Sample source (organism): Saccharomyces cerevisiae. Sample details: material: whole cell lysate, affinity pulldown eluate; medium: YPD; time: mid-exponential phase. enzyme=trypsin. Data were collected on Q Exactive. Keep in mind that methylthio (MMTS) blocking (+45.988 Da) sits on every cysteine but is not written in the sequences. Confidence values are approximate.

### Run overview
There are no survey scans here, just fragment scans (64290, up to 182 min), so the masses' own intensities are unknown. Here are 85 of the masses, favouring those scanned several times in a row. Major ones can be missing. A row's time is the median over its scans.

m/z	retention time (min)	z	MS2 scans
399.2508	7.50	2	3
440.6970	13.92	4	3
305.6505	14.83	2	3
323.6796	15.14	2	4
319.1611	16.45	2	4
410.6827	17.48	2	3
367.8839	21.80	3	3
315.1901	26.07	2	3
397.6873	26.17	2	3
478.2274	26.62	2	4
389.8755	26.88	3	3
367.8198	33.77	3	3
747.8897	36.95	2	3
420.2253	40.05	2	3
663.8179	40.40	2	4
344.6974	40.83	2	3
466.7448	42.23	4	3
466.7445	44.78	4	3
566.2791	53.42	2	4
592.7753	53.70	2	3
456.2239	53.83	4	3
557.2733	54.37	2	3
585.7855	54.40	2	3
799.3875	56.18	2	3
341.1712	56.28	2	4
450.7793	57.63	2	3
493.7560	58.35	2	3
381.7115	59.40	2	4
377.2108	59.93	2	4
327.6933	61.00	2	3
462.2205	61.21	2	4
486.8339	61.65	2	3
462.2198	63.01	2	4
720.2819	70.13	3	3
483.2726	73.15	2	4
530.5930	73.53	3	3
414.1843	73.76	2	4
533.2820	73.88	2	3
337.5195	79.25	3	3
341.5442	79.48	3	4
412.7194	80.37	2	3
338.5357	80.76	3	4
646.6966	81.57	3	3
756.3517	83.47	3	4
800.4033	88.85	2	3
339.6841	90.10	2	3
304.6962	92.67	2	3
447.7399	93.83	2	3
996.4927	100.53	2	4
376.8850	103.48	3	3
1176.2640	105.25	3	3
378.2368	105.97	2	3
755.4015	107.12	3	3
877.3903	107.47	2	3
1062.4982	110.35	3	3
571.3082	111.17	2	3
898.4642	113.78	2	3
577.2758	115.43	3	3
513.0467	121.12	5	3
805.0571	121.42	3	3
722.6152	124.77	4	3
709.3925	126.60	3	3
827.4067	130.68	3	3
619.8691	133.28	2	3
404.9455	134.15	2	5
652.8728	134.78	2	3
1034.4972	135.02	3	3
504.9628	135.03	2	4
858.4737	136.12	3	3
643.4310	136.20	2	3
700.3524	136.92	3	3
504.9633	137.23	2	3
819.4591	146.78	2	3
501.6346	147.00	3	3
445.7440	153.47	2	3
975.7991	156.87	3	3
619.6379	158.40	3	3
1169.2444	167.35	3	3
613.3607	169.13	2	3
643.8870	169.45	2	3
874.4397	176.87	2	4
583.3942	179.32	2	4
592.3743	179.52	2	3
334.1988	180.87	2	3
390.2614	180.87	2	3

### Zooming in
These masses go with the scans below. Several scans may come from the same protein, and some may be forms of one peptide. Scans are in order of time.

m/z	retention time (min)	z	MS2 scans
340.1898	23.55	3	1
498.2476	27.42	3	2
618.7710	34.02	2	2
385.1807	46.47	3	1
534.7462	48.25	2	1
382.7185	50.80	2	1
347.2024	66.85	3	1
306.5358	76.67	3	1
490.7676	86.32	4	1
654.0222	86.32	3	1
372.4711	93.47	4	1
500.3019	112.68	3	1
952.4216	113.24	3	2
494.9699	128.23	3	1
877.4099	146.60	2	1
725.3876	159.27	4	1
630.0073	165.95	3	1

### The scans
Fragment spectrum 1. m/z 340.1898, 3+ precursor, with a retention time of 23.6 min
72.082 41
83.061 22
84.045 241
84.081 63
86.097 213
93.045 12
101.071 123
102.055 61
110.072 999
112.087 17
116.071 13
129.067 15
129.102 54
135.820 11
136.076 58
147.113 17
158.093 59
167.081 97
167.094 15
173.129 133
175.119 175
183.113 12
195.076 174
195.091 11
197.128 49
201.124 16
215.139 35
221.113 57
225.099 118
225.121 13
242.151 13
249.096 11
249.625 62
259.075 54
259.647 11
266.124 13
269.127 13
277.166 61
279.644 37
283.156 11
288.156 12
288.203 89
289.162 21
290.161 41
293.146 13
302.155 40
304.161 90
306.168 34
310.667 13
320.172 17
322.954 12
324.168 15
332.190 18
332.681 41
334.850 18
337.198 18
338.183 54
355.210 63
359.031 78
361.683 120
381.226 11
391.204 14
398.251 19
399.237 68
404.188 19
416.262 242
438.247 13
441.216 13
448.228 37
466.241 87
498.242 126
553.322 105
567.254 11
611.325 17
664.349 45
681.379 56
Fragment annotation:
  175.119 y1 +R
  288.203 y2 +I
  416.262 y3 +Q
  553.322 y4 +H
  277.166 y4++
  681.379 y5 +Q
  225.099 b2 +HS
  338.183 b3 +L
  466.241 b4 +Q
  302.155 b5++ +H
  158.093 y1-NH3
  398.251 y3-H2O
  399.237 y3-NH3
  664.349 y5-NH3
  332.681 y5-NH3++
  320.172 b3-H2O
  448.228 b4-H2O
  293.146 b5-H2O++
  438.247 a4
  173.129 internal SL-CO
  183.113 internal SL-H2O
  201.124 internal SL
  242.151 internal LQ
  266.124 internal QH
  84.045 imm(Q-NH3)
  86.097 imm(L/I)
  101.071 imm(Q)
  110.072 imm(H)
  112.087 imm(R-NH3)
ID: HSLQHQIR
Reliability: 99%
Protein: Nuclear protein STH1/NPS1 (STH1, P32597)

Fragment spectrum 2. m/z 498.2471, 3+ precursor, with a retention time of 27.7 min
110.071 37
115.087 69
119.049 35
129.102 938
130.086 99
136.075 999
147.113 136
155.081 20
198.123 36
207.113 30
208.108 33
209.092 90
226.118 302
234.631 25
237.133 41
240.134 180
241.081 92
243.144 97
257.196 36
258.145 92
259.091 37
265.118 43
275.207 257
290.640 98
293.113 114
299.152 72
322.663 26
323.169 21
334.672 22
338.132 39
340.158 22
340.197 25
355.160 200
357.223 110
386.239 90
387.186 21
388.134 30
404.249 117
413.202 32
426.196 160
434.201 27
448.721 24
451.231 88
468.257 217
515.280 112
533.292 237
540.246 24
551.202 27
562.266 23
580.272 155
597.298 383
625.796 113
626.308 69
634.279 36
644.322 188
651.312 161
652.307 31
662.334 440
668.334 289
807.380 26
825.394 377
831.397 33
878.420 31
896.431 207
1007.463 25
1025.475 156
Fragment annotation:
  147.113 y1 +K
  275.207 y2 +K
  404.249 y3 +E
  533.292 y4 +E
  662.334 y5 +E
  825.394 y6 +Y
  413.202 y6++
  896.431 y7 +A
  448.721 y7++
  1025.475 y8 +E
  625.796 y10++ +PQ
  243.144 b2 +KN
  340.197 b3 +P
  468.257 b4 +Q
  234.631 b4++
  597.298 b5 +E
  299.152 b5++
  668.334 b6 +A
  334.672 b6++
  831.397 b7 +Y
  129.102 y1-H2O
  130.086 y1-NH3
  257.196 y2-H2O
  386.239 y3-H2O
  515.280 y4-H2O
  258.145 y4-H2O++
  644.322 y5-H2O
  322.663 y5-H2O++
  807.380 y6-H2O
  878.420 y7-H2O
  1007.463 y8-H2O
  226.118 b2-NH3
  323.169 b3-NH3
  451.231 b4-NH3
  580.272 b5-NH3
  290.640 b5-NH3++
  651.312 b6-NH3
  241.081 internal EE-H2O
  259.091 internal EE
  265.118 internal YE-CO
  293.113 internal YE
  340.158 internal NPQ
  355.160 internal PQE
  387.186 internal EEK
  388.134 internal EEE
  426.196 internal PQEA
  136.075 imm(Y)
ID: KNPQEAYEEEKK
Reliability: 99%
Protein: Vacuolar transporter chaperone 3 complex subunit 3 (VTC3, Q02725)

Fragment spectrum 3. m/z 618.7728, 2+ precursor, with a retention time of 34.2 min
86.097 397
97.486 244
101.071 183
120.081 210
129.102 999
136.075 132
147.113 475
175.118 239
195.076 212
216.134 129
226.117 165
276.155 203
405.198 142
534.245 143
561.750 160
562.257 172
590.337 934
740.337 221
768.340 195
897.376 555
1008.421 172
Fragment annotation:
  147.113 y1 +K
  276.155 y2 +E
  405.198 y3 +E
  768.340 y6 +AYE
  897.376 y7 +E
  561.750 y9++ +PQ
  129.102 y1-H2O
  1008.421 y8-NH3
  195.076 b2-NH3
  101.071 imm(Q)
  136.075 imm(Y)
  562.257 y9++ 13C
ID: NPQEAYEEEK
Reliability: 99%
Protein: Vacuolar transporter chaperone 3 complex subunit 3 (VTC3, Q02725)

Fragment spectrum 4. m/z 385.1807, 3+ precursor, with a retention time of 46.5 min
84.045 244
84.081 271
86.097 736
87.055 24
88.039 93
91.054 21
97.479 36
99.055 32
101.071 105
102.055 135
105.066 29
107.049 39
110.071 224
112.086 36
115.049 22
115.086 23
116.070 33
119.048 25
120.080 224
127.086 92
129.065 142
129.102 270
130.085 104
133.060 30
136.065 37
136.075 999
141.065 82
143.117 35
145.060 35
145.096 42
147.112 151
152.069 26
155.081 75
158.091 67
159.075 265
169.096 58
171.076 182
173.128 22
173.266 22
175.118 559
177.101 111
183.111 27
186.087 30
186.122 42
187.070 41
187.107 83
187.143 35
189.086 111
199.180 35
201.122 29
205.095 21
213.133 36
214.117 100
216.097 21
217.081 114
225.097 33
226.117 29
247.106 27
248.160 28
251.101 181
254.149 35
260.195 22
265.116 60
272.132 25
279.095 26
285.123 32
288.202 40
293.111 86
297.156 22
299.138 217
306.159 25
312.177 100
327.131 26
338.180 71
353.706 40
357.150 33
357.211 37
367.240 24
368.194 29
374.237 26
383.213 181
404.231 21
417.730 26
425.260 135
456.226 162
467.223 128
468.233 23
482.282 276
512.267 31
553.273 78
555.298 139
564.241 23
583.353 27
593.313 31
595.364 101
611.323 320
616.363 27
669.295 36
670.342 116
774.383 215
Fragment annotation:
  175.118 y1 +R
  312.177 y2 +H
  383.213 y3 +A
  482.282 y4 +V
  611.323 y5 +E
  774.383 y6 +Y
  217.081 b2 +TD
  158.091 y1-NH3
  593.313 y5-H2O
  297.156 y5-H2O++
  189.086 a2
  84.045 imm(E-H2O)
  88.039 imm(D)
  102.055 imm(E)
  110.071 imm(H)
  112.086 imm(R-NH3)
  136.075 imm(Y)
ID: TDYYEVAHR
Reliability: 99%
Protein: Nuclear protein STH1/NPS1 (STH1, P32597)

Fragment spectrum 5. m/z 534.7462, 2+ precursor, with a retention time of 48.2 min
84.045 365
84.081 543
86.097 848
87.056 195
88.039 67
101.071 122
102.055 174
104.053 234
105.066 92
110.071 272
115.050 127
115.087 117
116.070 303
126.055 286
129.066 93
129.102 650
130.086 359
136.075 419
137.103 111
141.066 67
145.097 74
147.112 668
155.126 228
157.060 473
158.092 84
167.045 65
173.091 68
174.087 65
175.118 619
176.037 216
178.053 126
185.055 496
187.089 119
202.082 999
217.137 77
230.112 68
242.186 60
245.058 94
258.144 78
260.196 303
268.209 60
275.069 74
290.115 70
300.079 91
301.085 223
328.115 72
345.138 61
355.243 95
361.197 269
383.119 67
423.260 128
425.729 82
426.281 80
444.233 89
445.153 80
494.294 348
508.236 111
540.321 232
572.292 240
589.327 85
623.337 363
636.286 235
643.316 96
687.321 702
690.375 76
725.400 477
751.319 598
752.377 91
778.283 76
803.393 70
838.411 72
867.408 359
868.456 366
Fragment annotation:
  147.112 y1 +K
  260.196 y2 +L
  423.260 y3 +Y
  494.294 y4 +A
  623.337 y5 +E
  752.377 y6 +E
  867.408 y7 +D
  202.082 b2 +SN
  129.102 y1-H2O
  130.086 y1-NH3
  242.186 y2-H2O
  185.055 b2-NH3
  300.079 b3-NH3
  174.087 a2
  445.153 internal DEEA
  84.045 imm(E-H2O)
  84.081 imm(K-NH3)
  86.097 imm(L/I)
  87.056 imm(N)
  88.039 imm(D)
  102.055 imm(E)
  136.075 imm(Y)
ID: SNDEEAYLK
Reliability: 99%
Protein: Nuclear protein STH1/NPS1 (STH1, P32597)

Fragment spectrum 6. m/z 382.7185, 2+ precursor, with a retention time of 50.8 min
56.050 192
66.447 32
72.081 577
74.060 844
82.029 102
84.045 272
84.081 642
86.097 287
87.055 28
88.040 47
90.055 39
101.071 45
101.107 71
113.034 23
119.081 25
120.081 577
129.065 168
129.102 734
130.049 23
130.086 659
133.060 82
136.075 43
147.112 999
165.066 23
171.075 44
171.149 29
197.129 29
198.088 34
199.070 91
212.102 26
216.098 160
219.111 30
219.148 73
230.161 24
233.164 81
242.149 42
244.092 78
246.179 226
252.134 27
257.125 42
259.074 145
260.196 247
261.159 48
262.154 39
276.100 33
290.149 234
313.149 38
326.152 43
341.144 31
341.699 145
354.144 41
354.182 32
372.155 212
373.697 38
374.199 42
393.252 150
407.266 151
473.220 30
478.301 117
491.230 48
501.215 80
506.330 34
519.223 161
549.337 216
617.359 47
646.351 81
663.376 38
Fragment annotation:
  147.112 y1 +K
  260.196 y2 +L
  407.266 y3 +F
  478.301 y4 +A
  549.337 y5 +A
  663.376 y6 +N
  216.098 b2 +TN
  129.102 y1-H2O
  130.086 y1-NH3
  646.351 y6-NH3
  198.088 b2-H2O
  199.070 b2-NH3
  341.144 b4-NH3
  74.060 a1
  219.111 internal AF
  233.164 internal FL-CO
  257.125 internal NAA
  261.159 internal FL
  290.149 internal AAF
  84.081 imm(K-NH3)
  86.097 imm(L/I)
  87.055 imm(N)
  101.107 imm(K)
  120.081 imm(F)
ID: TNAAFLK
Reliability: 99%
Protein: Vacuolar transporter chaperone 3 complex subunit 3 (VTC3, Q02725)

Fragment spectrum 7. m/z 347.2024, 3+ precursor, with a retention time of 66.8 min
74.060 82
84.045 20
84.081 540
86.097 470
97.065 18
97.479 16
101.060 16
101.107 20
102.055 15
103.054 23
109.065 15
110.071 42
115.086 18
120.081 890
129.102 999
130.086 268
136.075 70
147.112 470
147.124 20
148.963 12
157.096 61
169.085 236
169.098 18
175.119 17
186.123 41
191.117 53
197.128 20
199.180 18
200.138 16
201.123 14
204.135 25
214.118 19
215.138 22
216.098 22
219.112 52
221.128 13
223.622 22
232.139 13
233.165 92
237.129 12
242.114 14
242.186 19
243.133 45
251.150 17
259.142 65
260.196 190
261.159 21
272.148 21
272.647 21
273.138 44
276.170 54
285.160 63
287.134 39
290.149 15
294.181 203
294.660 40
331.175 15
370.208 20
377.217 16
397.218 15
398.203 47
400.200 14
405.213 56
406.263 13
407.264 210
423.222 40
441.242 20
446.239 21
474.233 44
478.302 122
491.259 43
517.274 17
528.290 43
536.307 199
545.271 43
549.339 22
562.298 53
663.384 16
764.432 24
Relative to scan 6, this peptide measures about 275.16 Da heavier. Shared peaks include that scan's y1, y2, y3, y4, y5 and y6. Shifted by that mass: that scan's b2 to 491.259 (b4 here).
Fragment annotation:
  147.112 y1 +K
  74.060 y1++
  260.196 y2 +L
  407.264 y3 +F
  204.135 y3++
  478.302 y4 +A
  549.339 y5 +A
  663.384 y6 +N
  764.432 y7 +T
  276.170 b2 +FK
  377.217 b3 +T
  491.259 b4 +N
  562.298 b5 +A
  129.102 y1-H2O
  130.086 y1-NH3
  242.186 y2-H2O
  259.142 b2-NH3
  474.233 b4-NH3
  237.129 b4-H2O++
  545.271 b5-NH3
  272.647 b5-H2O++
  273.138 b5-NH3++
  191.117 internal AF-CO
  216.098 internal TN
  219.112 internal AF
  233.165 internal FL-CO
  261.159 internal FL
  287.134 internal TNA
  290.149 internal AAF
  84.081 imm(K-NH3)
  86.097 imm(L/I)
  101.107 imm(K)
  120.081 imm(F)
ID: FKTNAAFLK
Reliability: 99%
Protein: Vacuolar transporter chaperone 3 complex subunit 3 (VTC3, Q02725)

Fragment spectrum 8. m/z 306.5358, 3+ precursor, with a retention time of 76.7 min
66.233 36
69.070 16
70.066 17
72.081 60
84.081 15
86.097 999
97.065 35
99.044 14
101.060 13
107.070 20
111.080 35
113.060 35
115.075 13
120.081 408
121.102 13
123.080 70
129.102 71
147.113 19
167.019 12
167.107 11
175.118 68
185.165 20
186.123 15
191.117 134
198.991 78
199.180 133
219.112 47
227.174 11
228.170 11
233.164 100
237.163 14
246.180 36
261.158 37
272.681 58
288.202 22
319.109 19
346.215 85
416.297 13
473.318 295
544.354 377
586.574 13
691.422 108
Fragment annotation:
  147.113 y1 +K
  473.318 y4 +IRG
  237.163 y4++
  544.354 y5 +A
  272.681 y5++
  261.158 b2 +IF
  129.102 y1-H2O
  186.123 y2-H2O
  233.164 a2
  84.081 imm(K-NH3)
  86.097 imm(L/I)
  120.081 imm(F)
ID: IFIAIRGK
Reliability: 95%
Protein: Damage response protein 1 (DAP1, Q12091)

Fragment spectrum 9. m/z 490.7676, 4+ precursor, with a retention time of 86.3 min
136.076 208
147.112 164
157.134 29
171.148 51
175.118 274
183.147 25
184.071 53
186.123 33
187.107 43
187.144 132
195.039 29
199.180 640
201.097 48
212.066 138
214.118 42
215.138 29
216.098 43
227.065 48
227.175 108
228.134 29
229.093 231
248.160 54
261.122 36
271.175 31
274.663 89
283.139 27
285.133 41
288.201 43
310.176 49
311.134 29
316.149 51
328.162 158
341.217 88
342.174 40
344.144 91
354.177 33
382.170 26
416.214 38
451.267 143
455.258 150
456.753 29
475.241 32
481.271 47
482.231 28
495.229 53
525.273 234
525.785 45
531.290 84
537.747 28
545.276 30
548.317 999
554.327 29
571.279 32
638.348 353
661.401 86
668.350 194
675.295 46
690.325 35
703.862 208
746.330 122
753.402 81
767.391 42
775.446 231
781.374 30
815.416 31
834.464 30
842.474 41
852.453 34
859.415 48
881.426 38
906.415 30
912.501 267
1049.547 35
Fragment annotation:
  175.118 y1 +R
  288.201 y2 +L
  451.267 y3 +Y
  548.317 y4 +P
  274.663 y4++
  661.401 y5 +I
  775.446 y6 +N
  912.501 y7 +H
  456.753 y7++
  1049.547 y8 +H
  668.350 y11++ +SQA
  703.862 y12++ +A
  753.402 y13++ +V
  227.175 b2 +LI
  341.217 b3 +N
  455.258 b4 +N
  554.327 b5 +V
  271.175 y2-NH3
  531.290 y4-NH3
  199.180 a2
  186.123 internal NV-CO
  201.097 internal NN-CO
  214.118 internal NV
  216.098 internal SQ
  228.134 internal IN
  229.093 internal NN
  261.122 internal PY
  328.162 internal NNV
  342.174 internal INN
  136.076 imm(Y)
ID: LINNVASQAHHNIPYLR
Reliability: 99%
Protein: Nuclear protein STH1/NPS1 (STH1, P32597)

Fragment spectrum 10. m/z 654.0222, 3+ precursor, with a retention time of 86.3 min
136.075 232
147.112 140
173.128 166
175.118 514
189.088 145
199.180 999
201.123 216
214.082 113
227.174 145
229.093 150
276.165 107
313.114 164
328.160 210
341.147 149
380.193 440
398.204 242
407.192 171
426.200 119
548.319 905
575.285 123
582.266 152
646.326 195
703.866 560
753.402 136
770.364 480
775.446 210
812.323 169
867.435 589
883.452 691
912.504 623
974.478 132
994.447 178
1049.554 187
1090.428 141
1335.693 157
The same neutral mass as scan 9, in a different charge state and at about the same time. Recurring here: that scan's b2, y1, y4, y6, y7, y8, y12++ and y13++.
Fragment annotation:
  175.118 y1 +R
  548.319 y4 +PYL
  775.446 y6 +NI
  912.504 y7 +H
  1049.554 y8 +H
  1335.693 y11 +SQA
  703.866 y12++ +A
  753.402 y13++ +V
  867.435 y15++ +NN
  227.174 b2 +LI
  199.180 a2
  229.093 internal NN
  328.160 internal NNV
  136.075 imm(Y)
ID: LINNVASQAHHNIPYLR
Reliability: 99%
Protein: Nuclear protein STH1/NPS1 (STH1, P32597)

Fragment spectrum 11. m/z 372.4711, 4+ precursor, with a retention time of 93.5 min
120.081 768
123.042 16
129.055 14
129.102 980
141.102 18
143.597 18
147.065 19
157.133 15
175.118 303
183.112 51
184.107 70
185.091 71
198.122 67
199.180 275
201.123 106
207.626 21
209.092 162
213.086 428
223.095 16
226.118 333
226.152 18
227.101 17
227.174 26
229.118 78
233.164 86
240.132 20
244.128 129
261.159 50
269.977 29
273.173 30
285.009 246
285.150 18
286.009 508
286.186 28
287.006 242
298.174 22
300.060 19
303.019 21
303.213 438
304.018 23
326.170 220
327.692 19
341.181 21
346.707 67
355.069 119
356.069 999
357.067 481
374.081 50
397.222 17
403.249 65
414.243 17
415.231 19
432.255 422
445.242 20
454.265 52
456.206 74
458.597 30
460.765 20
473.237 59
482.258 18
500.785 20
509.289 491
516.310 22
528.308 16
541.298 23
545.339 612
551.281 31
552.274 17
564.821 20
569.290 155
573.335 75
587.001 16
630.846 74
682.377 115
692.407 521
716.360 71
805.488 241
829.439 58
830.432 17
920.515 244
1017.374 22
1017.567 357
Fragment annotation:
  175.118 y1 +R
  303.213 y2 +K
  432.255 y3 +E
  545.339 y4 +L
  273.173 y4++
  692.407 y5 +F
  346.707 y5++
  805.488 y6 +I
  403.249 y6++
  920.515 y7 +D
  460.765 y7++
  1017.567 y8 +P
  509.289 y8++
  573.335 y9++ +K
  630.846 y10++ +D
  458.597 y11+++ +L
  227.174 b2 +LL
  682.377 b6
  528.308 b9++ +IFL
  286.186 y2-NH3
  143.597 y2-NH3++
  414.243 y3-H2O
  415.231 y3-NH3
  207.626 y3-H2O++
  564.821 y9-NH3++
  199.180 a2
  185.091 internal PD-CO
  201.123 internal LD-CO
  213.086 internal PD
  226.152 internal KP
  229.118 internal LD
  233.164 internal IF-CO
  244.128 internal DK
  261.159 internal IF
  326.170 internal PDI
  341.181 internal DKP
  454.265 internal LDKP
  456.206 internal DKPD
  473.237 internal PDIF
  120.081 imm(F)
ID: LLDKPDIFLEKR
Reliability: 99%
Protein: Vacuolar transporter chaperone 3 complex subunit 3 (VTC3, Q02725)

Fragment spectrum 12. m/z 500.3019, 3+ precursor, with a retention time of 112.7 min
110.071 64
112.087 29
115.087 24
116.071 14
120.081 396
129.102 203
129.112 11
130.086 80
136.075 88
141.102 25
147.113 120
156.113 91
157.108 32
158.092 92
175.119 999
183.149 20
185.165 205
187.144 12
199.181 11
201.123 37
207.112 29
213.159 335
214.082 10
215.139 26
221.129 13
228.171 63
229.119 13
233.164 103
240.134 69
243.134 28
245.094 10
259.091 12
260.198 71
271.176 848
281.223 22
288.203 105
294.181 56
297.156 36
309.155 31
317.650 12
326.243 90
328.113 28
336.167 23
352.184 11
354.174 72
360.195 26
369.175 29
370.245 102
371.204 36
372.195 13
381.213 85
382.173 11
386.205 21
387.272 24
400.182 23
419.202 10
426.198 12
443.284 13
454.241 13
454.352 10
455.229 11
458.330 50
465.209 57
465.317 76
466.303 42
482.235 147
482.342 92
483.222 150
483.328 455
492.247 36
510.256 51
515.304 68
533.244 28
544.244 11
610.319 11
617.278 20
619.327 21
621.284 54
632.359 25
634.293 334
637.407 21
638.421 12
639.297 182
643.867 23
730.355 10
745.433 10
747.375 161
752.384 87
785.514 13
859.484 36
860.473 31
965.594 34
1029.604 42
Fragment annotation:
  147.113 y1 +K
  260.198 y2 +L
  187.144 y3++ +I
  785.514 y7
  1029.604 y9 +PM(ox)
  515.304 y9++
  643.867 y11++ +EK
  213.159 b2 +VI
  129.102 y1-H2O
  130.086 y1-NH3
  185.165 a2
ID: VIEKPM(ox)AIDIILK
Reliability: 90%
Protein: Nuclear protein STH1/NPS1 (STH1, P32597)

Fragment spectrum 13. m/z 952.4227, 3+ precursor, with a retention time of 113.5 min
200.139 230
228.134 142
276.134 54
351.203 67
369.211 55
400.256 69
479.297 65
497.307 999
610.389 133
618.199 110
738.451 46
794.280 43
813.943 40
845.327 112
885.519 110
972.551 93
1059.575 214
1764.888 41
Fragment annotation:
  400.256 y4
  497.307 y5 +P
  610.389 y6 +L
  738.451 y7 +Q
  885.519 y8 +F
  972.551 y9 +S
  1059.575 y10 +S
  228.134 b2 +NI
  845.327 b8
  200.139 a2
  276.134 internal FQ
  351.203 internal PPGV
ID: NISEN(deam)GNDPYSDDTDSASSFQLPPGVK
Reliability: 75%
Alternative assignments: NISENGN(deam)DPYSDDTDSASSFQLPPGVK (15%)
Protein: Vacuolar transporter chaperone 3 complex subunit 3 (VTC3, Q02725)

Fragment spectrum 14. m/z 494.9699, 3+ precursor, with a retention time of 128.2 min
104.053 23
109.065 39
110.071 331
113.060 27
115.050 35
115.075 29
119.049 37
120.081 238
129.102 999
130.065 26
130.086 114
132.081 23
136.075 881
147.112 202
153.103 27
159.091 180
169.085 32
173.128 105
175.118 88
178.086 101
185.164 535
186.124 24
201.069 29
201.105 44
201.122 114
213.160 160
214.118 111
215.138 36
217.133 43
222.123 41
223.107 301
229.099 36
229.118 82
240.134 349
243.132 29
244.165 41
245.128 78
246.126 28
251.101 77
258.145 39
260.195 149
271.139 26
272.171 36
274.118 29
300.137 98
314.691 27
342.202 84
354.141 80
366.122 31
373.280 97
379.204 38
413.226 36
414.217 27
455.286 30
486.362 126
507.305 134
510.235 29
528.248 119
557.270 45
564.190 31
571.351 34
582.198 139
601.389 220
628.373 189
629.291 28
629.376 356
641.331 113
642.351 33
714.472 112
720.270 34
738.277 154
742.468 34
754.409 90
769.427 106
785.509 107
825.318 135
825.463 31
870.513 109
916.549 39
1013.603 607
Compared with scan 12, this peptide measures about 16.00 Da lighter. The peaks in common include scan 12's b2, y1, y2 and y7. Moved by the same mass, divided by the ion's charge: scan 12's y9 to 1013.603, y9++ to 507.305.
Fragment annotation:
  147.112 y1 +K
  260.195 y2 +L
  373.280 y3 +I
  486.362 y4 +I
  601.389 y5 +D
  714.472 y6 +I
  785.509 y7 +A
  916.549 y8 +M
  1013.603 y9 +P
  507.305 y9++
  571.351 y10++ +K
  213.160 b2 +VI
  342.202 b3 +E
  769.427 b7
  129.102 y1-H2O
  130.086 y1-NH3
  185.164 a2
  300.137 internal PMA
  455.286 internal IDII
  528.248 internal PMAID
  641.331 internal PMAIDI
  104.053 imm(M)
ID: VIEKPMAIDIILK
Reliability: 99%
Protein: Nuclear protein STH1/NPS1 (STH1, P32597)

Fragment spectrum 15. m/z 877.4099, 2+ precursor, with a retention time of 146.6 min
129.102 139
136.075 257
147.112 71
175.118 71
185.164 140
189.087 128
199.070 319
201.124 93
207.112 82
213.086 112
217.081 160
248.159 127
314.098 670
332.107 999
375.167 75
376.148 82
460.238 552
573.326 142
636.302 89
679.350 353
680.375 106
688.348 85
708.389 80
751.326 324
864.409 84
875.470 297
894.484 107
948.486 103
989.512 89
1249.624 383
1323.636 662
Fragment annotation:
  147.112 y1 +K
  248.159 y2 +T
  460.238 y4 +PD
  573.326 y5 +L
  688.348 y6 +D
  1323.636 y11
  217.081 b2 +DT
  332.107 b3 +D
  129.102 y1-H2O
  199.070 b2-H2O
  314.098 b3-H2O
  189.087 a2
  213.086 internal PD
  376.148 internal PDY
  636.302 internal PDYFL
  751.326 internal PDYFLD
  136.075 imm(Y)
ID: DTDVPDYFLDLPDTK
Reliability: 99%
Protein: Nuclear protein STH1/NPS1 (STH1, P32597)
Probably mixed in: SLSFAPYNPVPPFYR, 2+, precursor 877.95. Ions: y1 175.118, b2 201.124, y5 679.350, y7 875.470, y8 989.512, y10 1249.624

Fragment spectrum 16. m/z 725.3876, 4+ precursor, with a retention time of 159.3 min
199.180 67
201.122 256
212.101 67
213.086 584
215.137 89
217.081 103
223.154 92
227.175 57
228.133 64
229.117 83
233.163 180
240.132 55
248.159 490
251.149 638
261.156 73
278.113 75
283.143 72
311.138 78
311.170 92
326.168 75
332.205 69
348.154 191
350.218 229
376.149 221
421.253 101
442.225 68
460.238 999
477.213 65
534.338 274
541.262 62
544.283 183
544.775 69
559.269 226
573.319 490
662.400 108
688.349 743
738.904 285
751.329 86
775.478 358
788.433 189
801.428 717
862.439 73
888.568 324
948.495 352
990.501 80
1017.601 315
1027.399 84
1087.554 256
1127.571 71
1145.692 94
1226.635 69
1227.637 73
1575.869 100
Compared with scan 15, this peptide measures about 1144.72 Da heavier. Recurring here: scan 15's y2, y4, y5 and y6.
Fragment annotation:
  248.159 y2 +TK
  460.238 y4 +PD
  573.319 y5 +L
  688.349 y6 +D
  801.428 y7 +L
  948.495 y8 +F
  251.149 b2 +HL
  350.218 b3 +V
  421.253 b4 +A
  534.338 b5 +L
  662.400 b6 +Q
  775.478 b7 +L
  888.568 b8 +L
  1017.601 b9 +E
  1145.692 b10 +K
  738.904 b13++ +DTD
  1575.869 b14 +V
  788.433 b14++
  442.225 y4-H2O
  332.205 b3-H2O
  223.154 a2
  199.180 internal LL-CO
  201.122 internal LD-CO
  213.086 internal PD
  217.081 internal DT
  227.175 internal LL
  229.117 internal LD
  283.143 internal YF-CO
  311.138 internal YF
  326.168 internal DLP
  376.149 internal PDY
  751.329 internal PDYFLD
ID: HLVALQLLEKDTDVPDYFLDLPDTK
Reliability: 90%
Protein: Nuclear protein STH1/NPS1 (STH1, P32597)

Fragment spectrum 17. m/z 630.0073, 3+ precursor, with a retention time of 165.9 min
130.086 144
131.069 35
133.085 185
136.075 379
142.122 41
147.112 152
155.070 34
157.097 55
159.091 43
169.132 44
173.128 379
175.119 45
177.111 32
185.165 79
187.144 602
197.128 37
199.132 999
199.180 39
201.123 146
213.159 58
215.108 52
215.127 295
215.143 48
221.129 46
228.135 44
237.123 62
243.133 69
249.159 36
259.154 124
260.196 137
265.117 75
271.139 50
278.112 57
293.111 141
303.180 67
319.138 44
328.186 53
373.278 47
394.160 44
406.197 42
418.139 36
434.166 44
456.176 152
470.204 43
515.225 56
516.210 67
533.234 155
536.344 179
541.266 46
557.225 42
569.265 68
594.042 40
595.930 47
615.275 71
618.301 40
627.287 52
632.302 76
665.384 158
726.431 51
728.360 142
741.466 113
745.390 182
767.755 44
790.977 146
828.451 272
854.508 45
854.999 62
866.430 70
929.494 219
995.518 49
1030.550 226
Fragment annotation:
  147.112 y1 +K
  260.196 y2 +I
  373.278 y3 +I
  187.144 y3++
  536.344 y4 +Y
  665.384 y5 +E
  828.451 y6 +Y
  929.494 y7 +T
  1030.550 y8 +T
  157.097 b2 +VG
  271.139 b3 +N
  533.234 b5 +FD
  632.302 b6 +V
  745.390 b7 +L
  130.086 y1-NH3
  515.225 b5-H2O
  516.210 b5-NH3
  615.275 b6-NH3
  728.360 b7-NH3
  185.165 internal VL-CO
  213.159 internal VL
  237.123 internal TY-CO
  265.117 internal TY
  293.111 internal YE
  319.138 internal GNF
  328.186 internal DVL
  394.160 internal TYE
  406.197 internal EYI
  434.166 internal GNFD
  456.176 internal YEY
  557.225 internal TYEY
  136.075 imm(Y)
ID: VGNFDVLLTTYEYIIK
Reliability: 99%
Protein: Nuclear protein STH1/NPS1 (STH1, P32597)

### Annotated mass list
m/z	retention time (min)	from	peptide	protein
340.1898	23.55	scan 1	HSLQHQIR	STH1
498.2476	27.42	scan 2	KNPQEAYEEEKK	VTC3
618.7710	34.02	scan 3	NPQEAYEEEK	VTC3
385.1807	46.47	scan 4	TDYYEVAHR	STH1
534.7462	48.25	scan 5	SNDEEAYLK	STH1
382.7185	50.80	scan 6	TNAAFLK	VTC3
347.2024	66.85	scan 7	FKTNAAFLK	VTC3
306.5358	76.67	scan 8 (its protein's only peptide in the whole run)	IFIAIRGK	DAP1 (rests on one peptide)
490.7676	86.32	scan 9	LINNVASQAHHNIPYLR	STH1
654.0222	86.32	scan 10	LINNVASQAHHNIPYLR	STH1
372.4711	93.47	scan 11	LLDKPDIFLEKR	VTC3
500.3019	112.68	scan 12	VIEKPM(ox)AIDIILK	STH1
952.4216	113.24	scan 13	NISEN(deam)GNDPYSDDTDSASSFQLPPGVK (uncertain)	VTC3
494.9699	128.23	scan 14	VIEKPMAIDIILK	STH1
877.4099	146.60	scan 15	DTDVPDYFLDLPDTK	STH1
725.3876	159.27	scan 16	HLVALQLLEKDTDVPDYFLDLPDTK	STH1
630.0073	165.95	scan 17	VGNFDVLLTTYEYIIK	STH1

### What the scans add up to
- Scans 1, 4, 5, 9, 10, 12, 14, 15, 16 and 17: 8 peptides of Nuclear protein STH1/NPS1 (STH1, P32597). These scans cover residues 118-142, 261-277, 383-391, 445-453, 558-581 and 1293-1305 of its 1359 residues.
- Scans 2, 3, 6, 7, 11 and 13: 6 peptides of Vacuolar transporter chaperone 3 complex subunit 3 (VTC3, Q02725). These scans cover residues 330-341, 559-570, 641-649 and 655-681 of its 835 residues.